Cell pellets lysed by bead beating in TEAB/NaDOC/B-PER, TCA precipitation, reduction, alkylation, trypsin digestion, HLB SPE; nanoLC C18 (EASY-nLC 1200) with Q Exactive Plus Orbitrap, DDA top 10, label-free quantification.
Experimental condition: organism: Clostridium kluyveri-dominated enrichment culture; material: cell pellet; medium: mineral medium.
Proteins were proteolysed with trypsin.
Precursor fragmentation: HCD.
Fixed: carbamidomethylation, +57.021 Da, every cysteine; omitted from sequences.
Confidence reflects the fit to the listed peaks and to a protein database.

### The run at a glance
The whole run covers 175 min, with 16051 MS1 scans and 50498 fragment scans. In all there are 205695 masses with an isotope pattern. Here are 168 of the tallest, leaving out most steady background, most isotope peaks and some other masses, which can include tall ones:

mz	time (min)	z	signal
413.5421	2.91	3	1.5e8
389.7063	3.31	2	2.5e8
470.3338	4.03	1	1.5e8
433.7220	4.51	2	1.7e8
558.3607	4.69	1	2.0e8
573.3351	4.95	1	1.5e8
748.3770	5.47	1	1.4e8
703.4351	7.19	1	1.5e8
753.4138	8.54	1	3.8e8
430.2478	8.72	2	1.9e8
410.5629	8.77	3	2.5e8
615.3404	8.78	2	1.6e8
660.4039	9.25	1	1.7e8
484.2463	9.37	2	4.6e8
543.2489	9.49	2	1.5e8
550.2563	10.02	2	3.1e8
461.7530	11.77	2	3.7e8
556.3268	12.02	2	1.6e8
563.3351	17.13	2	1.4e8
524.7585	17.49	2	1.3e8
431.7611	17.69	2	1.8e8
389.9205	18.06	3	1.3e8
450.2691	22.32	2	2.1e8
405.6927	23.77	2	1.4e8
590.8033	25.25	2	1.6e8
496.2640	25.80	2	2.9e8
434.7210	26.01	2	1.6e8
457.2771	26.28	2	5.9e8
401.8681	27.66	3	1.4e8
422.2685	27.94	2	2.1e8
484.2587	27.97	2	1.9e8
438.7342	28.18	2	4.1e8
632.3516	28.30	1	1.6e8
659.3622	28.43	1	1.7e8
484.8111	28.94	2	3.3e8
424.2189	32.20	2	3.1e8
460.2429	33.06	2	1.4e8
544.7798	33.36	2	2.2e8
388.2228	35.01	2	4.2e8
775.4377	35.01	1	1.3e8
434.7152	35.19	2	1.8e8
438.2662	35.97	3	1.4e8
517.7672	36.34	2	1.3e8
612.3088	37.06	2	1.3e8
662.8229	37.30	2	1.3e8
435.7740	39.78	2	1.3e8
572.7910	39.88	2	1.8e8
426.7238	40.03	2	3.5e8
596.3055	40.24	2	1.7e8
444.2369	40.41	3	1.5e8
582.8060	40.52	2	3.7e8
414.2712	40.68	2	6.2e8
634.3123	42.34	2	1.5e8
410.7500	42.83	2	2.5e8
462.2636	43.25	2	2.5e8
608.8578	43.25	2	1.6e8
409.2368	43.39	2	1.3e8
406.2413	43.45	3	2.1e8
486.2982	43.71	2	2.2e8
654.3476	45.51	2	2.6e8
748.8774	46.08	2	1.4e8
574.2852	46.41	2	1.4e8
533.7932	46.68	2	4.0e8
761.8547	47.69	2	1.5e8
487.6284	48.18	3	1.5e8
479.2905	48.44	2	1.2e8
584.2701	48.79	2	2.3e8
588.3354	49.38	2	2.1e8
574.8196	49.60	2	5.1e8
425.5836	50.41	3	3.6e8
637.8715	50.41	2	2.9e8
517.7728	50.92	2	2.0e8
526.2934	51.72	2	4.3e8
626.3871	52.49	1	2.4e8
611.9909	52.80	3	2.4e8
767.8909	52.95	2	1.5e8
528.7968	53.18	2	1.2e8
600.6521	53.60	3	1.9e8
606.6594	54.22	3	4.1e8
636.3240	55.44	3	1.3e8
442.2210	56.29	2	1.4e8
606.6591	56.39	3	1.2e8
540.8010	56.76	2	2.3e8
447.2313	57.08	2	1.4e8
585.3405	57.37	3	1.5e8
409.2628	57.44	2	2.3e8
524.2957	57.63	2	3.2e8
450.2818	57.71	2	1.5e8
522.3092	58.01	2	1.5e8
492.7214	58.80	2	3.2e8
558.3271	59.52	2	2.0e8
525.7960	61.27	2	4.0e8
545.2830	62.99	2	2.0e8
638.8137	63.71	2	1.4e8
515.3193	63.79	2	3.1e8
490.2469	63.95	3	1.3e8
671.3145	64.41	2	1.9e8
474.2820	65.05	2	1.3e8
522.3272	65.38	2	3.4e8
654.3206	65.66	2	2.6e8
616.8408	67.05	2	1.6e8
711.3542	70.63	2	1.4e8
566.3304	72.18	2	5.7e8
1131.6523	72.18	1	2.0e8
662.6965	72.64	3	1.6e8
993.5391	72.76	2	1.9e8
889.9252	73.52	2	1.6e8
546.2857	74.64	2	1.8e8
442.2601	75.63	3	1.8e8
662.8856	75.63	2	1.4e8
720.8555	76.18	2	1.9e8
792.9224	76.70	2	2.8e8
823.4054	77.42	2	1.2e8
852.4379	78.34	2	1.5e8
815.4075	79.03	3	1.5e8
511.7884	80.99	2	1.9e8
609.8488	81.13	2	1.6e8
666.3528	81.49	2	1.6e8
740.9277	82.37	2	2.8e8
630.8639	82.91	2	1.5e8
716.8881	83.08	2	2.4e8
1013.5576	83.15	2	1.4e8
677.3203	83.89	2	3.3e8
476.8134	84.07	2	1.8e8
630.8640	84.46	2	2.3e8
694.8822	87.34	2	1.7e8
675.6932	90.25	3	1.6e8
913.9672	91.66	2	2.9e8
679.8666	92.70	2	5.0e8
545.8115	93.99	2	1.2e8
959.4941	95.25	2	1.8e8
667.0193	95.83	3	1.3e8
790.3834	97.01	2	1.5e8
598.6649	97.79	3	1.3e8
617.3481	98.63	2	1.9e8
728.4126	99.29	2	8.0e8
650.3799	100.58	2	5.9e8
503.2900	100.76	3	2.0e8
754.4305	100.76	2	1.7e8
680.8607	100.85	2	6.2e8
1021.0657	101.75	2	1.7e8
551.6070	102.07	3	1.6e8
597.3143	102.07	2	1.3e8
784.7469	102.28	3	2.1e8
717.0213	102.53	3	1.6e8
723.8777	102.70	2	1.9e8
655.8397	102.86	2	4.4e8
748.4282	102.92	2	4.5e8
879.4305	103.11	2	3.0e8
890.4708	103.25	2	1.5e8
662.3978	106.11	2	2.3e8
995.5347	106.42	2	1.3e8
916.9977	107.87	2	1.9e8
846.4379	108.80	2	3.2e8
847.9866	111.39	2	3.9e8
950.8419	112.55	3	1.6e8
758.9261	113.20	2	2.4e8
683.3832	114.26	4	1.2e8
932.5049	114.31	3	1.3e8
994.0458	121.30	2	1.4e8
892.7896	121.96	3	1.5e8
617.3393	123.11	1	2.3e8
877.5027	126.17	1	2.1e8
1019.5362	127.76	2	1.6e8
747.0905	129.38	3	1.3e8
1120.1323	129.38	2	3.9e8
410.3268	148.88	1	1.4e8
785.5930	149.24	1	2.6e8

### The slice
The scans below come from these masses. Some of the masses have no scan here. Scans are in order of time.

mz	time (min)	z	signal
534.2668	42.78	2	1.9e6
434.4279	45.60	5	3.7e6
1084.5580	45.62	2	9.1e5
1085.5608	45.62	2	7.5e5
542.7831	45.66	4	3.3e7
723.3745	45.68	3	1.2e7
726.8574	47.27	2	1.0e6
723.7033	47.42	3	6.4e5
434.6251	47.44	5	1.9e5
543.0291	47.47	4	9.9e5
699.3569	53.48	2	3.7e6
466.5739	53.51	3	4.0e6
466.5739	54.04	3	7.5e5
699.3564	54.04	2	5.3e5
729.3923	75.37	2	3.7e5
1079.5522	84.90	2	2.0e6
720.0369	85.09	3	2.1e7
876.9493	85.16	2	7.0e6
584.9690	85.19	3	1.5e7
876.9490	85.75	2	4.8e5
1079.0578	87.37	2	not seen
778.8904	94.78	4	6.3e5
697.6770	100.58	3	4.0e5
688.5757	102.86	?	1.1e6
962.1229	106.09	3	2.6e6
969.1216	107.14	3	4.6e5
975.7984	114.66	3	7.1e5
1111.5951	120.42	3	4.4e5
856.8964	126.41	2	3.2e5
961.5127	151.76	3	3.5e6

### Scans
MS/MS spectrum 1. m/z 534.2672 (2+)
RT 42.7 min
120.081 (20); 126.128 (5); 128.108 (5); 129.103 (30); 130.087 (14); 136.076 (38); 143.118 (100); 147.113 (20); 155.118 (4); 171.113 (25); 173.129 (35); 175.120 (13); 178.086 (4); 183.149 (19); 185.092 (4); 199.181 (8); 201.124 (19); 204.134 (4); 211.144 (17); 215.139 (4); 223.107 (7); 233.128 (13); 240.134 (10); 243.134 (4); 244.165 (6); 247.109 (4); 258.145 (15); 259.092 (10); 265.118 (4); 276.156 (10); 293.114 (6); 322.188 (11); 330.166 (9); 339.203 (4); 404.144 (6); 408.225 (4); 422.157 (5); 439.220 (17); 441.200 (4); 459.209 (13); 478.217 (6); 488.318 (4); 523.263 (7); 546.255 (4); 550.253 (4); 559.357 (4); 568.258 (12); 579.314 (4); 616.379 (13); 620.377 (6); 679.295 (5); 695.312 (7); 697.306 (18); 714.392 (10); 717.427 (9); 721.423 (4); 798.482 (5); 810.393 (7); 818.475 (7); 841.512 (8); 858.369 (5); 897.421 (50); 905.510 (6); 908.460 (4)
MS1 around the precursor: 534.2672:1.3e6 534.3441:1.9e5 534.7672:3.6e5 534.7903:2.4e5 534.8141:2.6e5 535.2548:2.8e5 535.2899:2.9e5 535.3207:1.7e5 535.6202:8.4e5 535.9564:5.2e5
Best candidate: AVSLEEYEK
Conf.: very strong
Other contenders: -
Ions assigned: 129.103 = y1-H2O; 130.087 = y1-NH3; 136.076 = imm Y; 143.118 = a2; 147.113 = y1; 171.113 = b2; 173.129 = SL-CO internal; 201.124 = SL internal; 215.139 = LE-CO internal; 240.134 = b3-H2O; 243.134 = LE internal; 258.145 = b3; 259.092 = EE internal; 265.118 = EY-CO internal; 276.156 = y2; 293.114 = EY internal; 330.166 = SLE internal; 404.144 = EEY-H2O internal; 422.157 = EEY internal; 439.220 = y3; 459.209 = SLEE internal; 550.253 = y4-H2O; 568.258 = y4; 679.295 = y5-H2O; 697.306 = y5; 810.393 = y6; 897.421 = y7

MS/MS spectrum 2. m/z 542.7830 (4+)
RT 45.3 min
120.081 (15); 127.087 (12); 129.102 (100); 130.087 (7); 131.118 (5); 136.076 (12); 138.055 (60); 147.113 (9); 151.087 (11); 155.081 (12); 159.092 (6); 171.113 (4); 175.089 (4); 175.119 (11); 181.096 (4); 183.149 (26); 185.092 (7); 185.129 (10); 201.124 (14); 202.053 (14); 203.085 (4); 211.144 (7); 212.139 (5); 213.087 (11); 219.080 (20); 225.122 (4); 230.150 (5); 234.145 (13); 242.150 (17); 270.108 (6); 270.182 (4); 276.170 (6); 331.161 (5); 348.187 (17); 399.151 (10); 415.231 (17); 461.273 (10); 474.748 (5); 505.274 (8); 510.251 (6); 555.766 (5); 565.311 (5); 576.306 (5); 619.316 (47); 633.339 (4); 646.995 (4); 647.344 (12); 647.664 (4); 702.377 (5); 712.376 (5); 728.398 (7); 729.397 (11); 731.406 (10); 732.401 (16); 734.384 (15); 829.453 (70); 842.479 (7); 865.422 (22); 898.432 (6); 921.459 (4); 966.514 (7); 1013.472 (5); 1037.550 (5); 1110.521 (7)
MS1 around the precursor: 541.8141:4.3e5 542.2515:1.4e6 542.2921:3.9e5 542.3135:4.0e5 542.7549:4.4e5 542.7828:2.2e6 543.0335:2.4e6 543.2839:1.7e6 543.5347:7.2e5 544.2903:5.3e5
Best candidate: KTPDGEFKDIAHPINTQTR
Conf.: very strong
Other contenders: -
Ions assigned: 120.081 = imm F; 175.119 = y1; 212.139 = b2-H2O; 230.150 = b2; 270.108 = PDG internal; 276.170 = y2; 331.161 = TQT internal; 399.151 = PDGE internal; 415.231 = y7^2+; 505.274 = y4; 576.306 = y15^3+; 619.316 = y5; 633.339 = y11^2+; 646.995 = y17^3+; 732.401 = y6; 829.453 = y7; 921.459 = y16^2+; 966.514 = y8; 1037.550 = y9

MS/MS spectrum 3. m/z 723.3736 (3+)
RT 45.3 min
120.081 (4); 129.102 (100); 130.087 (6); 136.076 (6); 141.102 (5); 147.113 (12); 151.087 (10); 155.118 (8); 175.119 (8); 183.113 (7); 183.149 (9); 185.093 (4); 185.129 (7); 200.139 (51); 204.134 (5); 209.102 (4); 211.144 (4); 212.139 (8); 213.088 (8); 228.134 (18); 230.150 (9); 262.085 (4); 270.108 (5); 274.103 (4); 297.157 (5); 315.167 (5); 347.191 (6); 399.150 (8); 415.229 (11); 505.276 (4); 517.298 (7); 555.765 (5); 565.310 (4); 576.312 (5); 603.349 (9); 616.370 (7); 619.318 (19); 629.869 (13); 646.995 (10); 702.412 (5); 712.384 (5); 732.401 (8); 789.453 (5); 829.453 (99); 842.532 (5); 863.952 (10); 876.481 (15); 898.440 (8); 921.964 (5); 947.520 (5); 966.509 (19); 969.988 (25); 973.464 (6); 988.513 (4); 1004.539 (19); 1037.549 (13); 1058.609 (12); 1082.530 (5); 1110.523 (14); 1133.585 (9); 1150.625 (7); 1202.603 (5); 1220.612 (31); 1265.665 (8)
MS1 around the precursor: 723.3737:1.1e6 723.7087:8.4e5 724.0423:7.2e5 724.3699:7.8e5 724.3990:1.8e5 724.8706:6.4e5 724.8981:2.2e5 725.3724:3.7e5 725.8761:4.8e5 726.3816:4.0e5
Same neutral mass as scan 2, in a different charge state and at about the same time. Shared peaks include scan 2's y4, y5, y6, y7, y7^2+, y8, y9 and y17^3+.
Best candidate: KTPDGEFKDIAHPINTQTR
Conf.: very strong
Other contenders: -
Ions assigned: 120.081 = imm F; 175.119 = y1; 212.139 = b2-H2O; 230.150 = b2; 270.108 = PDG internal; 399.150 = PDGE internal; 415.229 = y7^2+; 505.276 = y4; 619.318 = y5; 646.995 = y17^3+; 732.401 = y6; 829.453 = y7; 863.952 = y15^2+; 966.509 = y8; 969.988 = y17^2+; 1037.549 = y9; 1150.625 = y10; 1202.603 = b11; 1265.665 = y11

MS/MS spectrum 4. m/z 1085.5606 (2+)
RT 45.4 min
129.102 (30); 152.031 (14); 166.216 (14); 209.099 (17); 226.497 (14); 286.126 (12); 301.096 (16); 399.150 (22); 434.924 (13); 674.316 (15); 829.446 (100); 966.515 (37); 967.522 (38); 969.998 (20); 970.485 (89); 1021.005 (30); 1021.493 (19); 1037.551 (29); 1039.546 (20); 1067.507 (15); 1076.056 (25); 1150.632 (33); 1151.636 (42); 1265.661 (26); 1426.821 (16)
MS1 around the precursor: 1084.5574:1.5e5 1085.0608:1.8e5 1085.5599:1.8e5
Best candidate: KTPDGEFKDIAHPINTQTR at M+2
Conf.: strong
Other contenders: -
Ions assigned: 399.150 = PDGE internal; 674.316 = PDGEFK internal; 829.446 = y7; 966.515 = y8; 967.522 = y8 iso1; 969.998 = y17^2+; 1037.551 = y9; 1076.056 = precursor-NH3^2+; 1150.632 = y10; 1151.636 = y10 iso1; 1265.661 = y11

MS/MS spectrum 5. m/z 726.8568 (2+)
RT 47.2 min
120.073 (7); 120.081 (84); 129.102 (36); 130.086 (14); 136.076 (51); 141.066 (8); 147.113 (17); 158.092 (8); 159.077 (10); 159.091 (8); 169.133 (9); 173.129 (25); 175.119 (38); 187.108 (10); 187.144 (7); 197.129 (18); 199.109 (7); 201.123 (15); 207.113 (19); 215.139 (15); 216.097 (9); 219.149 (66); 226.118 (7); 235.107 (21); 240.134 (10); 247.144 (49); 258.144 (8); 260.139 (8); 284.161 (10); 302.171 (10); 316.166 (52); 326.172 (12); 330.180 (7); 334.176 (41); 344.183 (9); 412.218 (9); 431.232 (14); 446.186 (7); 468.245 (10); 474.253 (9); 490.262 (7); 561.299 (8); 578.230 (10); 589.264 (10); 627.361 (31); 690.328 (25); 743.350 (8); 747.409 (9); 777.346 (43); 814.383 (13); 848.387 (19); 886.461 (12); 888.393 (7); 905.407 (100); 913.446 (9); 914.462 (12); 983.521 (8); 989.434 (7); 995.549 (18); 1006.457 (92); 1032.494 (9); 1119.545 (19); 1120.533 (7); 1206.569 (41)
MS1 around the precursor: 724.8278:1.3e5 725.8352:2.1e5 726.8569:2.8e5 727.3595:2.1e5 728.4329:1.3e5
Best candidate: VFSLTGASTGNNER
Conf.: very strong
Other contenders: -
Ions assigned: 120.081 = imm F; 141.066 = TG-H2O internal; 158.092 = y1-NH3; 159.077 = TG internal; 173.129 = SL-CO internal; 175.119 = y1; 187.144 = LT-CO internal; 197.129 = LT-H2O internal; 201.123 = SL internal; 207.113 = FS-CO internal; 215.139 = LT internal; 216.097 = GAS internal; 219.149 = a2; 235.107 = FS internal; 247.144 = b2; 284.161 = SLT-H2O internal; 302.171 = SLT internal; 316.166 = b3-H2O; 334.176 = b3; 589.264 = y5; 777.346 = y7; 848.387 = y8; 905.407 = y9; 989.434 = y10-NH3; 1006.457 = y10; 1119.545 = y11; 1206.569 = y12

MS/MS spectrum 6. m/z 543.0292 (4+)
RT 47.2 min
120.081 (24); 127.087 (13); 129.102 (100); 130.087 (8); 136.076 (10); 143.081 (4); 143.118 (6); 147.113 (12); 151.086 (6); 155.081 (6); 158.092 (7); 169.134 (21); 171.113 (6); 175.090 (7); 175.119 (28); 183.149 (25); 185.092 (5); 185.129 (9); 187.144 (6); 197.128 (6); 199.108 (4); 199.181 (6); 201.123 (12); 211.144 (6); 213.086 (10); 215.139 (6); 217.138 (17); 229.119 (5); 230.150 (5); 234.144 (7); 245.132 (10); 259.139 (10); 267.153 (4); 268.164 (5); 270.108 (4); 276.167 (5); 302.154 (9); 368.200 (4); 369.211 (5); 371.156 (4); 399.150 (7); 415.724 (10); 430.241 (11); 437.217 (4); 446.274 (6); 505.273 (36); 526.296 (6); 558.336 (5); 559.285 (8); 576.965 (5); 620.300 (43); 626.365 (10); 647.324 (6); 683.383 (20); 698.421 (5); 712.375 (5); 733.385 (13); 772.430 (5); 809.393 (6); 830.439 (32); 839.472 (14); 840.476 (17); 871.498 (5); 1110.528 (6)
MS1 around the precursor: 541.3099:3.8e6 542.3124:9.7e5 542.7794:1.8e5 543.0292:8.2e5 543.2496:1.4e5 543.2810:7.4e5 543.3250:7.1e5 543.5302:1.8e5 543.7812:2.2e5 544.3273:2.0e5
Compared with scan 2, the neutral mass is about 0.98 Da heavier. The peaks in common include scan 2's b2, y1, y2 and y4. Shifted by that mass, divided by the ion's charge: that scan's y5 to 620.300, y6 to 733.385, y7 to 830.439, y7^2+ to 415.724, y17^3+ to 647.324.
Best candidate: KTPDGEFKDIAHPIN(deam)TQTR
Conf.: strong
Other contenders: -
Ions assigned: 120.081 = imm F; 158.092 = y1-NH3; 175.119 = y1; 230.150 = b2; 259.139 = y2-NH3; 270.108 = PDG internal; 276.167 = y2; 371.156 = TPDG internal; 399.150 = PDGE internal; 415.724 = y7^2+; 437.217 = DIAH internal; 505.273 = y4; 620.300 = y5; 647.324 = y17^3+; 733.385 = y6; 830.439 = y7

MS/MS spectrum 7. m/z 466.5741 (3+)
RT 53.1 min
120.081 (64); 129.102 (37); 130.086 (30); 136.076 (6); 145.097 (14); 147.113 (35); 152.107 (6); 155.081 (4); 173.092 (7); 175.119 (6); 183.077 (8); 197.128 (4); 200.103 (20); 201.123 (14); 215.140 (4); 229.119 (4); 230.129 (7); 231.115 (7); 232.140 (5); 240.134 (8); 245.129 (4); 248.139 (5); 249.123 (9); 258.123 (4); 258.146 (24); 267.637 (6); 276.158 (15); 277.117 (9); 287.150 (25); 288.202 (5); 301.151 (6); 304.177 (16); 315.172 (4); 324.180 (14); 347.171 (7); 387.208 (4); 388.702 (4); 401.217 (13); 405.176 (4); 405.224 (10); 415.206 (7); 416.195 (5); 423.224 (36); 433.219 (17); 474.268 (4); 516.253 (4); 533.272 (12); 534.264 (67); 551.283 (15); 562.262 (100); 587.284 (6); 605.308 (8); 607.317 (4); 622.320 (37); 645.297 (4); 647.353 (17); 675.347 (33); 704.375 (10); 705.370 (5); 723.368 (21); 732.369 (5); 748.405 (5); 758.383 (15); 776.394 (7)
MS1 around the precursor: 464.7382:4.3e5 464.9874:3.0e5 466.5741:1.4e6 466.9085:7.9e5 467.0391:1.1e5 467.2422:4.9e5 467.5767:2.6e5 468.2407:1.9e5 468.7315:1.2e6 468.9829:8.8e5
Best candidate: FREELTAQFEK
Conf.: very strong
Other contenders: -
Ions assigned: 120.081 = imm F; 129.102 = y1-H2O; 130.086 = y1-NH3; 145.097 = TA-CO internal; 147.113 = y1; 155.081 = TA-H2O internal; 173.092 = TA internal; 197.128 = LT-H2O internal; 200.103 = AQ internal; 215.140 = LT internal; 249.123 = FE-CO internal; 258.146 = y2-H2O; 276.158 = y2; 277.117 = FE internal; 287.150 = b2-NH3; 301.151 = TAQ internal; 304.177 = b2; 347.171 = AQF internal; 388.702 = b6^2+; 405.176 = QFE internal; 405.224 = a3; 415.206 = b3-H2O; 416.195 = b3-NH3; 423.224 = y3; 433.219 = b3; 533.272 = y4-H2O; 534.264 = a4; 551.283 = y4; 562.262 = b4; 622.320 = y5; 647.353 = a5; 675.347 = b5; 723.368 = y6; 758.383 = b6-H2O; 776.394 = b6

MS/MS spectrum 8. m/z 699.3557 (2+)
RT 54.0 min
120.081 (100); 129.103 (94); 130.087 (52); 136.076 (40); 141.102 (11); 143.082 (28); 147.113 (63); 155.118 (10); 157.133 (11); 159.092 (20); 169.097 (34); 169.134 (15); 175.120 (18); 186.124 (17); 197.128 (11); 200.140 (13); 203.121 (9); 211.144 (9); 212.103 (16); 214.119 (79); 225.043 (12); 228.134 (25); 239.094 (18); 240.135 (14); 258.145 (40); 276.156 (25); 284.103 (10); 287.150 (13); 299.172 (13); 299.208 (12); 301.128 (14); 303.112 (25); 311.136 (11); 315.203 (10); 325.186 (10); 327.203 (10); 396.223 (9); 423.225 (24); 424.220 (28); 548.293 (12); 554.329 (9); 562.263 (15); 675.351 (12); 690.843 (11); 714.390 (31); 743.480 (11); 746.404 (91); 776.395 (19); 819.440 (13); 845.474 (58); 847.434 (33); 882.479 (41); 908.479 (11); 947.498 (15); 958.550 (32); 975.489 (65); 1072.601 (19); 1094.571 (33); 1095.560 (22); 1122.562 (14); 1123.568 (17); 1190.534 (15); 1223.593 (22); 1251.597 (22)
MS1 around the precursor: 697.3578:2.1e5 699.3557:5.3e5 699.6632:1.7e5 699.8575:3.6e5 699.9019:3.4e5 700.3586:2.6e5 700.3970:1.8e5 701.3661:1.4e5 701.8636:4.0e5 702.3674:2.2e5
The same neutral mass as scan 7, at another charge. Shared peaks include scan 7's b4, b5, b6, y1, y2 and y3.
Best candidate: FREELTAQFEK
Conf.: very strong
Other contenders: -
Ions assigned: 120.081 = imm F; 129.103 = y1-H2O; 130.087 = y1-NH3; 147.113 = y1; 258.145 = y2-H2O; 276.156 = y2; 287.150 = b2-NH3; 423.225 = y3; 424.220 = b7^2+; 562.263 = b4; 675.351 = b5; 690.843 = precursor-NH3^2+; 776.395 = b6; 819.440 = a7; 847.434 = b7; 947.498 = a8; 975.489 = b8; 1094.571 = a9; 1122.562 = b9; 1123.568 = b9 iso1; 1251.597 = b10

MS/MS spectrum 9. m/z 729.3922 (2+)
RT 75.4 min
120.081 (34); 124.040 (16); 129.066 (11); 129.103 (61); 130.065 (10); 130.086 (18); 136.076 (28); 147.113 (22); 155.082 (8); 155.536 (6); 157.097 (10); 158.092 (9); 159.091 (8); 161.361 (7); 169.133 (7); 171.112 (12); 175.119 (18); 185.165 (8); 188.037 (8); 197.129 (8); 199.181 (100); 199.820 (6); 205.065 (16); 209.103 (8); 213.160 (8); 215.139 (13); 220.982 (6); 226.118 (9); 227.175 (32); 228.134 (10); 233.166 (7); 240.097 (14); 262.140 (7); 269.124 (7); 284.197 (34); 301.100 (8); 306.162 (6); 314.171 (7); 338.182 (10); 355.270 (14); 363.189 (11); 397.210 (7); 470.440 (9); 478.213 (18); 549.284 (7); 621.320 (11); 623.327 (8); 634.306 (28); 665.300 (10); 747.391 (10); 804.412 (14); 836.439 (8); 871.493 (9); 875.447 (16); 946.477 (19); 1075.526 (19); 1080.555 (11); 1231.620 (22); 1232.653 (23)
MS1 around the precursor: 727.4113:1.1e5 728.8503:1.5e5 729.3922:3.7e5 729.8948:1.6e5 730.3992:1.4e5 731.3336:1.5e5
Best candidate: LIGVEAAGLGVDTDK
Conf.: strong
Other contenders: -
Ions assigned: 129.066 = AG internal; 129.103 = y1-H2O; 130.086 = y1-NH3; 147.113 = y1; 157.097 = GV internal; 171.112 = IG internal; 199.181 = a2; 227.175 = b2; 228.134 = GLG internal; 262.140 = y2; 284.197 = b3; 363.189 = y3; 478.213 = y4; 634.306 = y6; 747.391 = y7; 804.412 = y8; 875.447 = y9; 946.477 = y10; 1075.526 = y11; 1231.620 = y13

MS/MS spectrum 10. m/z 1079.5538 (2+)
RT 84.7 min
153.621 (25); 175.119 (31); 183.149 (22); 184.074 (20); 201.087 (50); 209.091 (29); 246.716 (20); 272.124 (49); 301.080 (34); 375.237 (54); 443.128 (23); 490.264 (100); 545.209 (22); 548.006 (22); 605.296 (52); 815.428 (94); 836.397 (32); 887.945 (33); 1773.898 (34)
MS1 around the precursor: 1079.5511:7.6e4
Best candidate: AEAIGPICQGFAKPIN(deam)DLSR
Conf.: strong
Other contenders: -
Ions assigned: 175.119 = y1; 201.087 = b2; 272.124 = b3; 375.237 = y3; 490.264 = y4; 605.296 = y5; 815.428 = y7; 1773.898 = y16

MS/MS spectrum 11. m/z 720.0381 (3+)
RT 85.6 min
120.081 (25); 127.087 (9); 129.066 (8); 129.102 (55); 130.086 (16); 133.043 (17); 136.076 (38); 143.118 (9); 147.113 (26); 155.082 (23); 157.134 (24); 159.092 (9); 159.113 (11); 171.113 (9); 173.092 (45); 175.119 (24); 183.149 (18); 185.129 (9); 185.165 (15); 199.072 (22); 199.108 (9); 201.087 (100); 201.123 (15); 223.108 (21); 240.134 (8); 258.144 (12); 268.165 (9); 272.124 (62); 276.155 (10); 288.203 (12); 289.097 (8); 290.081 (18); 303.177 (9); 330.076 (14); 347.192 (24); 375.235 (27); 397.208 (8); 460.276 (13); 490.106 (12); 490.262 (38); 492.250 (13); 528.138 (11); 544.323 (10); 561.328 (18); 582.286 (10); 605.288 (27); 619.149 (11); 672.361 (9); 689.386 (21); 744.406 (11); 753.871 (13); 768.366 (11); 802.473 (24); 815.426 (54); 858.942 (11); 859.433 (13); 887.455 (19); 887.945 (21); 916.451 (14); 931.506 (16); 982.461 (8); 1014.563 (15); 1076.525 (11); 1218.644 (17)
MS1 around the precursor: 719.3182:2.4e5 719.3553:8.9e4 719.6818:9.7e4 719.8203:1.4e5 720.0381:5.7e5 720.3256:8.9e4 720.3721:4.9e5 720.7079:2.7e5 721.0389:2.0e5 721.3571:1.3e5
Same neutral mass as scan 10, at another charge. Shared peaks include that scan's b2, b3, y1, y3, y4, y5 and y7.
Best candidate: AEAIGPICQGFAKPIN(deam)DLSR
Conf.: very strong
Other contenders: -
Ions assigned: 120.081 = imm F; 133.043 = imm C(cam); 173.092 = a2; 175.119 = y1; 201.087 = b2; 268.165 = IGP internal; 272.124 = b3; 375.235 = y3; 490.262 = y4; 605.288 = y5; 753.871 = y13^2+; 815.426 = y7; 858.942 = y15^2+; 887.455 = y16^2+; 1014.563 = y9; 1218.644 = y11

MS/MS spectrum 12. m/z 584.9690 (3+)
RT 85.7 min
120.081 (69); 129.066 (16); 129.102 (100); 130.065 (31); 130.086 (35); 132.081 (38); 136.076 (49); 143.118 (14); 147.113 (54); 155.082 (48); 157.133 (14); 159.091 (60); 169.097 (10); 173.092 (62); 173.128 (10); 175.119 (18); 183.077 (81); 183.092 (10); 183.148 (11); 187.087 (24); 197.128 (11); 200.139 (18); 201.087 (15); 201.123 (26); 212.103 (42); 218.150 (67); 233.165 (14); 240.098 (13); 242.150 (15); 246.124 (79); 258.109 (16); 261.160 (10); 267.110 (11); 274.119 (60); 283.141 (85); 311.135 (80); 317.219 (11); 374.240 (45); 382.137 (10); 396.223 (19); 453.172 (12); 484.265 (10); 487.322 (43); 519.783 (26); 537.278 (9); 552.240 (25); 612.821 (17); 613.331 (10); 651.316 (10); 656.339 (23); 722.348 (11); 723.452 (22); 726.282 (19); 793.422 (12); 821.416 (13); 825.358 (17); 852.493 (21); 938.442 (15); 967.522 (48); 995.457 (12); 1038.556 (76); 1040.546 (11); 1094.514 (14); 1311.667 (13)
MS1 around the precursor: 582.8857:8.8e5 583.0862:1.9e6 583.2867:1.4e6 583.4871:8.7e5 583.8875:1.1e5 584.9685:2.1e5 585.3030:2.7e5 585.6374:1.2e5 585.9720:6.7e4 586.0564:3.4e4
Best candidate: EAGAISWADEHVIGVAK
Conf.: very strong
Other contenders: -
Ions assigned: 129.066 = AG internal; 129.102 = y1-H2O; 130.086 = y1-NH3; 147.113 = y1; 159.091 = imm W; 173.092 = a2; 183.077 = b2-H2O; 200.139 = y2-H2O; 201.087 = b2; 201.123 = y2-NH3; 218.150 = y2; 240.098 = b3-H2O; 242.150 = GAI internal; 246.124 = SW-CO internal; 258.109 = b3; 267.110 = EH internal; 274.119 = SW internal; 311.135 = b4-H2O; 317.219 = y3; 374.240 = y4; 382.137 = DEH internal; 453.172 = ADEH internal; 484.265 = y9^2+; 487.322 = y5; 519.783 = y10^2+; 612.821 = y11^2+; 656.339 = y12^2+; 723.452 = y7; 852.493 = y8; 967.522 = y9; 1038.556 = y10; 1311.667 = y12

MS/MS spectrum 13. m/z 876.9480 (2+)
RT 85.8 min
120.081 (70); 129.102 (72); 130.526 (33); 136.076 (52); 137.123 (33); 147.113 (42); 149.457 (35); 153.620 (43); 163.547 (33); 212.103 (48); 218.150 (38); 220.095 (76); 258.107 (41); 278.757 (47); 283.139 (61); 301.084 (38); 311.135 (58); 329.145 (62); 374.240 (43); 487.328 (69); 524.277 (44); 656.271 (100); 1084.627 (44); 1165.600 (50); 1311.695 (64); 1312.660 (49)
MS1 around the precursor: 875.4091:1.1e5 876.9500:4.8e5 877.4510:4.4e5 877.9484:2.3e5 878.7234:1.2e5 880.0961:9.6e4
The same neutral mass as scan 12, at another charge and at about the same time. Shared peaks include scan 12's b3, y1, y2, y4 and y5.
Best candidate: EAGAISWADEHVIGVAK
Conf.: strong
Other contenders: -
Ions assigned: 129.102 = y1-H2O; 147.113 = y1; 218.150 = y2; 258.107 = b3; 311.135 = b4-H2O; 329.145 = b4; 374.240 = y4; 487.328 = y5

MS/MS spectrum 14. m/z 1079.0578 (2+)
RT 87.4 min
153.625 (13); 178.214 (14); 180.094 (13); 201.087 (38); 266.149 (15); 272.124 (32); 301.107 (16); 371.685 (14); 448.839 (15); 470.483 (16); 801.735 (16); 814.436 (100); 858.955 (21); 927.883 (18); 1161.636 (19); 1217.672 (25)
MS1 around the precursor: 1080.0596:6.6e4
Relative to scan 11, the neutral mass is about 0.99 Da lighter. Recurring here: scan 11's b2 and b3. Shifted by that mass: scan 11's y7 to 814.436, y11 to 1217.672.
Best candidate: AEAIGPICQGFAKPINDLSR
Conf.: weak
Other contenders: -
Ions assigned: 201.087 = b2; 272.124 = b3; 814.436 = y7; 1217.672 = y11

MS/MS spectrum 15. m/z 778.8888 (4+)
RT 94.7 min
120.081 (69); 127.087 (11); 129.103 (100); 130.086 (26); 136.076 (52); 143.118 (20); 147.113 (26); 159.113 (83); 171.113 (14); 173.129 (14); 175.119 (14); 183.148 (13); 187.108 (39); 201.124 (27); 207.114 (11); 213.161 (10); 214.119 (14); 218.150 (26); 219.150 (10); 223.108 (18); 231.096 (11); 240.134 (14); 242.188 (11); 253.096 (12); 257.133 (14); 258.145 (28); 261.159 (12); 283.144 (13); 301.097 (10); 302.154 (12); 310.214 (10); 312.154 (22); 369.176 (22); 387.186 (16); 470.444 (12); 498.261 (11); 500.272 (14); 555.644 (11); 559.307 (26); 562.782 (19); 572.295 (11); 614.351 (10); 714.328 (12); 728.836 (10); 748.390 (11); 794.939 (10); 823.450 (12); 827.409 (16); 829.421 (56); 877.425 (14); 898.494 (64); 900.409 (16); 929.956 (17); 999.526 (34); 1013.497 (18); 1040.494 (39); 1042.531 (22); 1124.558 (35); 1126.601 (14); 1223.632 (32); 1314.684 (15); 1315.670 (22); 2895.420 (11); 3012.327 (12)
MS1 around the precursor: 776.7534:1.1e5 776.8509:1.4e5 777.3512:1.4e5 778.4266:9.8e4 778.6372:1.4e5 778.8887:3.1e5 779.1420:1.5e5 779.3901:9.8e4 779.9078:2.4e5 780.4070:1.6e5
Best candidate: SVAYIDHNILQSGPENADDHLYIQ(deam)TVAK
Conf.: weak
Other contenders: SVAYIDHNILQSGPEN(deam)ADDHLYIQTVAK (very weak); SVAYIDHNILQSGPENADDHLYIQTVAK at M+1 (very weak)
Ions assigned for the first candidate: 129.103 = y1-H2O; 130.086 = y1-NH3; 136.076 = imm Y; 147.113 = y1; 159.113 = y3^2+; 187.108 = b2; 201.124 = y2-NH3; 218.150 = y2; 240.134 = b3-H2O; 258.145 = b3; 748.390 = b14^2+; 823.450 = y7; 877.425 = y16-H2O^2+; 900.409 = b8; 929.956 = y17^2+; 1013.497 = b9; 1126.601 = b10; 2895.420 = b26

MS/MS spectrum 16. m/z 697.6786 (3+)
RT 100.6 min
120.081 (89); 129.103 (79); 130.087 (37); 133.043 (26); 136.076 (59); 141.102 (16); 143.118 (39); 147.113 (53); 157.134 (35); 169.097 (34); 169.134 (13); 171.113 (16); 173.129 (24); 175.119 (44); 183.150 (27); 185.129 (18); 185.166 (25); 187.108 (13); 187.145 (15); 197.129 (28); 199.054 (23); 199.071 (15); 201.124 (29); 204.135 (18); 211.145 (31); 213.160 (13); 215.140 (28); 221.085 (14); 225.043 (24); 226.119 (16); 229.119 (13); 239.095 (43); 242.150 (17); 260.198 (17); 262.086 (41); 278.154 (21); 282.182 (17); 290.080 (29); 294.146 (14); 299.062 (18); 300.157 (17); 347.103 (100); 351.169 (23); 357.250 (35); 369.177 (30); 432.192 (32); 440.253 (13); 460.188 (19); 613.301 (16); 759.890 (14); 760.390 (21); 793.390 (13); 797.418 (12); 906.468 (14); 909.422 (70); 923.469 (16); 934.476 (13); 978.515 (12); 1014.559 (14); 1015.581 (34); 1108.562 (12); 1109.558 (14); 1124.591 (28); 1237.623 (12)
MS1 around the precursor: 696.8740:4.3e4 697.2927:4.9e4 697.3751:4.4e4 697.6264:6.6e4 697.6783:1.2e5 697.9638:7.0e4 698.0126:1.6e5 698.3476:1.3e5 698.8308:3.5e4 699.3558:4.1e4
Best candidate: CEGIIPALESSHALAYTMK
Conf.: very strong
Other contenders: -
Ions assigned: 129.103 = y1-H2O; 130.087 = y1-NH3; 133.043 = a1; 136.076 = imm Y; 147.113 = y1; 262.086 = a2; 278.154 = y2; 282.182 = IPA internal; 290.080 = b2; 300.157 = EGI internal; 347.103 = b3; 432.192 = a4; 460.188 = b4; 613.301 = y5; 759.890 = y14^2+; 760.390 = y14^2+ iso1; 797.418 = y7; 934.476 = y8; 1108.562 = y10; 1109.558 = y10 iso1

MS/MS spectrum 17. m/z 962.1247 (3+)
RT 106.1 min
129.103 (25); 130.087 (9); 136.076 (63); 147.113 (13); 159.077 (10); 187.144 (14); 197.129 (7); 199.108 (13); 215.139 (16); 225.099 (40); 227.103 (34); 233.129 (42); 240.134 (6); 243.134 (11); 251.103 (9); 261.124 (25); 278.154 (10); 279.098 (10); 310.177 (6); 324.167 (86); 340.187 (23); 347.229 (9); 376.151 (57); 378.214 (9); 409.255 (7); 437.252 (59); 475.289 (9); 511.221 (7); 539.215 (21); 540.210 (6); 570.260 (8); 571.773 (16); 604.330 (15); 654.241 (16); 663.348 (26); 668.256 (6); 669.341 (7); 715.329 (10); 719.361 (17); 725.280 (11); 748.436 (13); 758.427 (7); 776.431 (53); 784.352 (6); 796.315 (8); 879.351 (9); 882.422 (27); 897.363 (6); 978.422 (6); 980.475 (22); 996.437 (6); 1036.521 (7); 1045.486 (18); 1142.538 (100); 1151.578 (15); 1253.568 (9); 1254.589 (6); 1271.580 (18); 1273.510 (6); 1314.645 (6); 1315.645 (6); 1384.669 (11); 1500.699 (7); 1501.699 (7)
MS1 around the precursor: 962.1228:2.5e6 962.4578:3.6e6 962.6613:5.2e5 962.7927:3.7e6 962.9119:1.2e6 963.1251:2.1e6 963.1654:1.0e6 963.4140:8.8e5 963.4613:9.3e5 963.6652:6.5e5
Best candidate: SHVLPELPYDYN(deam)ALEPYYDEQTVK
Conf.: strong
Other contenders: -
Ions assigned: 129.103 = y1-H2O; 130.087 = y1-NH3; 136.076 = imm Y; 147.113 = y1; 199.108 = PE-CO internal; 215.139 = EL-CO internal; 225.099 = b2; 227.103 = PE internal; 233.129 = PY-CO internal; 243.134 = EL internal; 251.103 = YD-CO internal; 261.124 = PY internal; 279.098 = YD internal; 324.167 = b3; 340.187 = LPE internal; 347.229 = y3; 376.151 = PYD internal; 409.255 = a4; 437.252 = b4; 475.289 = y4; 539.215 = PYDY internal; 571.773 = y9^2+; 604.330 = y5; 654.241 = PYDYN(deam) internal; 663.348 = b6; 668.256 = PYYDE internal; 715.329 = PELPYD internal; 719.361 = y6; 725.280 = PYDYN(deam)A internal; 748.436 = a7; 758.427 = b7-H2O; 776.431 = b7; 796.315 = PYYDEQ internal; 882.422 = y7; 1045.486 = y8; 1142.538 = y9; 1151.578 = b10; 1253.568 = y10-H2O; 1271.580 = y10; 1314.645 = b11; 1315.645 = b11 iso1; 1384.669 = y11; 1500.699 = b13; 1501.699 = b13 iso1

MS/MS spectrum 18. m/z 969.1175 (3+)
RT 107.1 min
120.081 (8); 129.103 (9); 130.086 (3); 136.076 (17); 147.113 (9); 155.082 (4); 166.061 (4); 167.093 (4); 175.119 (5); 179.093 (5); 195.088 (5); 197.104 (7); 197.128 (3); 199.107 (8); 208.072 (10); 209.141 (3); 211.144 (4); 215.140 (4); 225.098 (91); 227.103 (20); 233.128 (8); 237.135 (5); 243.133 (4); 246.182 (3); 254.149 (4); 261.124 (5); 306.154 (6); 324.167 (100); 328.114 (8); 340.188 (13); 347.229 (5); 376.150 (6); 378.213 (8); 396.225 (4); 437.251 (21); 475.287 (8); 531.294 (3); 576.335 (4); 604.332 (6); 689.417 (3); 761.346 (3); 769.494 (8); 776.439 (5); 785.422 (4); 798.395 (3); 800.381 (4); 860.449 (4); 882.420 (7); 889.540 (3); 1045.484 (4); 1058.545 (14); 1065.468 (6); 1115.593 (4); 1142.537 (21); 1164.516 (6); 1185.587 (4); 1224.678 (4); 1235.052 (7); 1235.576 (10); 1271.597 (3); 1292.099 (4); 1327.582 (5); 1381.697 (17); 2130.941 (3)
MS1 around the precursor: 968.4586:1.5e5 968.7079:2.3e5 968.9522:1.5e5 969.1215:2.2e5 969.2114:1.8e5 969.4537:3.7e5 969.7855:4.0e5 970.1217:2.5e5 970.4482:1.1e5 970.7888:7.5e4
Relative to scan 17, this peptide measures about 20.98 Da heavier. Shared peaks include scan 17's b4, y1, y3, y4, y5, y7, y8 and y9.
Best candidate: SHVLPELPYDYNALEPYYDEQTVK and a sodium ion in place of a proton (+21.982 Da), position not fixed by the fragments
Conf.: strong
Other contenders: -
Ions assigned: 129.103 = y1-H2O; 130.086 = y1-NH3; 136.076 = imm Y; 147.113 = y1; 197.104 = a2; 199.107 = PE-CO internal; 209.141 = HV-CO internal; 211.144 = LP internal; 215.140 = EL-CO internal; 225.098 = b2; 227.103 = PE internal; 233.128 = PY-CO internal; 237.135 = HV internal; 243.133 = EL internal; 246.182 = y2; 261.124 = PY internal; 306.154 = b3-H2O; 324.167 = b3; 340.188 = LPE internal; 347.229 = y3; 437.251 = b4; 475.287 = y4; 604.332 = y5; 761.346 = b13^2+; 882.420 = y7; 1045.484 = y8; 1065.468 = y17^2+; 1142.537 = y9; 1235.052 = y20^2+

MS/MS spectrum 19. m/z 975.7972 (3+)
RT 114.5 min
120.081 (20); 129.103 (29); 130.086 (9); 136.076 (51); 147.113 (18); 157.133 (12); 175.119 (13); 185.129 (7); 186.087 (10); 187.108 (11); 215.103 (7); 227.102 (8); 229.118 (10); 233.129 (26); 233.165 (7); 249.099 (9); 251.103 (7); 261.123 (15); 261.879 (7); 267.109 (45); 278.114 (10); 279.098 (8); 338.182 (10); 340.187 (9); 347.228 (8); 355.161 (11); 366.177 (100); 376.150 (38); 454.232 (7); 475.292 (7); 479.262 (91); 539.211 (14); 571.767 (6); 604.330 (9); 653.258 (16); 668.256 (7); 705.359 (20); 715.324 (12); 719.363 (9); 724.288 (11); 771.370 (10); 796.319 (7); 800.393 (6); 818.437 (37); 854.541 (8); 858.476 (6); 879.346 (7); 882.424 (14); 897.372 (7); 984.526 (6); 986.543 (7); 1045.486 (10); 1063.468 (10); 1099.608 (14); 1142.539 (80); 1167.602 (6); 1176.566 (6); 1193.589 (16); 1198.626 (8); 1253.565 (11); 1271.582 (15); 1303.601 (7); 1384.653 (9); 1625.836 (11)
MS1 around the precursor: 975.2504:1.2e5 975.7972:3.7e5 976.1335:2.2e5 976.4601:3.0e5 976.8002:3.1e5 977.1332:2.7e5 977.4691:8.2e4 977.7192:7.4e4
Compared with scan 18, the neutral mass is about 20.04 Da heavier. Recurring here: that scan's y1, y3, y4, y5, y7, y8 and y9. Moved by the same mass, divided by the ion's charge: that scan's b13^2+ to 771.370.
Best candidate: (ac)-SHVLPELPYDYNALEPYYDEQTVK
Conf.: very strong
Other contenders: -
Ions assigned: 129.103 = y1-H2O; 130.086 = y1-NH3; 136.076 = imm Y; 147.113 = y1; 157.133 = AL-CO internal; 185.129 = AL internal; 186.087 = NA internal; 227.102 = PE internal; 233.129 = PY-CO internal; 249.099 = b2-H2O; 251.103 = YD-CO internal; 261.123 = PY internal; 267.109 = b2; 278.114 = YN internal; 279.098 = YD internal; 338.182 = a3; 340.187 = LPE internal; 347.228 = y3; 366.177 = b3; 376.150 = PYD internal; 475.292 = y4; 479.262 = b4; 539.211 = PYDY internal; 571.767 = y9^2+; 604.330 = y5; 653.258 = PYDYN internal; 668.256 = PYYDE internal; 705.359 = b6; 719.363 = y6; 771.370 = b13^2+; 796.319 = PYYDEQ internal; 818.437 = b7; 882.424 = y7; 1045.486 = y8; 1142.539 = y9; 1193.589 = b10; 1253.565 = y10-H2O; 1271.582 = y10; 1384.653 = y11

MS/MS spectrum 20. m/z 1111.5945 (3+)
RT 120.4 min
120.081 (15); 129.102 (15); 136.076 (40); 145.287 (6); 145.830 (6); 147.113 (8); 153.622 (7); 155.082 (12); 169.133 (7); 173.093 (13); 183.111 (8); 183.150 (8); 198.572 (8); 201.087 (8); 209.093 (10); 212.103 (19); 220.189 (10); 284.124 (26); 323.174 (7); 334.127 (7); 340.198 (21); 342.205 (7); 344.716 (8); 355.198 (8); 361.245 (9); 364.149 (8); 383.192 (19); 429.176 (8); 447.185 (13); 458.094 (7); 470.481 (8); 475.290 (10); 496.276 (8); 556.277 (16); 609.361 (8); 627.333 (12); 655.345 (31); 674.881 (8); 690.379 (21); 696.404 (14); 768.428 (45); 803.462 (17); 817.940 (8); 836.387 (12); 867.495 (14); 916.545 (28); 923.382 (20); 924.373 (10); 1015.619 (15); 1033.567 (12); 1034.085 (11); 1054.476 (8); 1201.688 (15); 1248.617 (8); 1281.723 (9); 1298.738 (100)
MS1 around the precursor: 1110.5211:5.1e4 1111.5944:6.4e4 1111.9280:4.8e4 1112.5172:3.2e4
Best candidate: EAYTFDDVLLVPNKSEVLPGEVLLNTNLTK at M+1
Conf.: strong
Other contenders: -
Ions assigned: 120.081 = imm F; 129.102 = y1-H2O; 136.076 = imm Y; 147.113 = y1; 155.082 = PG internal; 173.093 = a2; 201.087 = b2; 212.103 = PN internal; 284.124 = PGE internal; 340.198 = PNK internal; 342.205 = EVL internal; 361.245 = y3; 364.149 = b3; 383.192 = PGEV internal; 447.185 = b4-H2O; 475.290 = y4; 496.276 = PGEVL internal; 556.277 = PNKSE internal; 609.361 = PGEVLL internal; 655.345 = PNKSEV internal; 690.379 = y6; 803.462 = y7; 916.545 = y8; 923.382 = b8-H2O; 1015.619 = y9; 1033.567 = y19^2+; 1054.476 = b9; 1201.688 = y11; 1248.617 = b11-H2O; 1281.723 = y12-NH3; 1298.738 = y12

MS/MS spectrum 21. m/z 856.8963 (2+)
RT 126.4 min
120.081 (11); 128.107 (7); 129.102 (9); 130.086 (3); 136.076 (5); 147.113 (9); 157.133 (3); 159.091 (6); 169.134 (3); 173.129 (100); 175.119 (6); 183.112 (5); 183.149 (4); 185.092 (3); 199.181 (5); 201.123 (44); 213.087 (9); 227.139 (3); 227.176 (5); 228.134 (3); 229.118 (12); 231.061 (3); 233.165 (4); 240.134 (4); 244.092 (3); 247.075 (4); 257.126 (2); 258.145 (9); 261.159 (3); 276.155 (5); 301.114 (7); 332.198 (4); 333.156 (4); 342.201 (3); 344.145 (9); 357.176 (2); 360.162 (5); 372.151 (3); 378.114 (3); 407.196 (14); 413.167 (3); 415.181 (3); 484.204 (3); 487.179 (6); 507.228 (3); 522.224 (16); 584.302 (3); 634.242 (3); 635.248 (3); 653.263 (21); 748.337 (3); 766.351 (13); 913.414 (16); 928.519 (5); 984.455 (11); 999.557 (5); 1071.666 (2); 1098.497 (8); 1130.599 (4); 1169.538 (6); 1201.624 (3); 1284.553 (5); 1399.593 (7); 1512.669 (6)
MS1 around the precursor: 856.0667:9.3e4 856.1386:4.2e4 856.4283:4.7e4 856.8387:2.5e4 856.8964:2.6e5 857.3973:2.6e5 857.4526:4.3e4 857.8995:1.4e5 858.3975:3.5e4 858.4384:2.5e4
Best candidate: SILDDANAFIMDMEK
Conf.: very strong
Other contenders: -
Ions assigned: 120.081 = imm F; 129.102 = y1-H2O; 130.086 = y1-NH3; 147.113 = y1; 173.129 = a2; 183.112 = b2-H2O; 199.181 = IL-CO internal; 201.123 = b2; 227.176 = IL internal; 229.118 = LD internal; 231.061 = DD internal; 233.165 = FI-CO internal; 247.075 = MD internal; 257.126 = ANA internal; 258.145 = y2-H2O; 261.159 = FI internal; 276.155 = y2; 301.114 = DAN internal; 332.198 = AFI internal; 333.156 = NAF internal; 342.201 = ILD internal; 344.145 = LDD internal; 360.162 = IMD internal; 372.151 = DANA internal; 378.114 = MDM internal; 407.196 = y3; 415.181 = LDDA internal; 507.228 = FIMD internal; 522.224 = y4; 635.248 = y5-H2O; 653.263 = y5; 748.337 = y6-H2O; 766.351 = y6; 913.414 = y7; 984.455 = y8; 1098.497 = y9; 1169.538 = y10; 1284.553 = y11; 1399.593 = y12; 1512.669 = y13

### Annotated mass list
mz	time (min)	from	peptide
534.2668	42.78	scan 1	AVSLEEYEK
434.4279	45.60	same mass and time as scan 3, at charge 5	KTPDGEFKDIAHPINTQTR
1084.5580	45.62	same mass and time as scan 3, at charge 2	KTPDGEFKDIAHPINTQTR
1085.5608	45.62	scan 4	KTPDGEFKDIAHPINTQTR at M+2
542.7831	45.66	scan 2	KTPDGEFKDIAHPINTQTR
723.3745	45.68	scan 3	KTPDGEFKDIAHPINTQTR
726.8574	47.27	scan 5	VFSLTGASTGNNER
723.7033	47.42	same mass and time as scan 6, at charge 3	KTPDGEFKDIAHPIN(deam)TQTR
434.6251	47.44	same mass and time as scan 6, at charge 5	KTPDGEFKDIAHPIN(deam)TQTR
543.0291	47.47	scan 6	KTPDGEFKDIAHPIN(deam)TQTR
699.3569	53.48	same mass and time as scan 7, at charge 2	FREELTAQFEK
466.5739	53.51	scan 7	FREELTAQFEK
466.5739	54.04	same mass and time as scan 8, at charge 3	FREELTAQFEK
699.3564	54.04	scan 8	FREELTAQFEK
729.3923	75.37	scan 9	LIGVEAAGLGVDTDK
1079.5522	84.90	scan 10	AEAIGPICQGFAKPIN(deam)DLSR
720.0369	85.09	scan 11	AEAIGPICQGFAKPIN(deam)DLSR
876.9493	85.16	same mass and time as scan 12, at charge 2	EAGAISWADEHVIGVAK
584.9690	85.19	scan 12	EAGAISWADEHVIGVAK
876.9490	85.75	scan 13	EAGAISWADEHVIGVAK
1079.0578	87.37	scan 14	AEAIGPICQGFAKPINDLSR (uncertain)
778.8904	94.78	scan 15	SVAYIDHNILQSGPENADDHLYIQ(deam)TVAK (modification uncertain)
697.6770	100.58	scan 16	CEGIIPALESSHALAYTMK
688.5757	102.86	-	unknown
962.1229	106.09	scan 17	SHVLPELPYDYN(deam)ALEPYYDEQTVK
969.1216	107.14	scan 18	SHVLPELPYDYNALEPYYDEQTVK with a sodium ion in place of a proton (+21.982 Da); the site is not settled
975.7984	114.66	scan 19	(ac)-SHVLPELPYDYNALEPYYDEQTVK
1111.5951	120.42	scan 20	EAYTFDDVLLVPNKSEVLPGEVLLNTNLTK at M+1
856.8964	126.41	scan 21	SILDDANAFIMDMEK
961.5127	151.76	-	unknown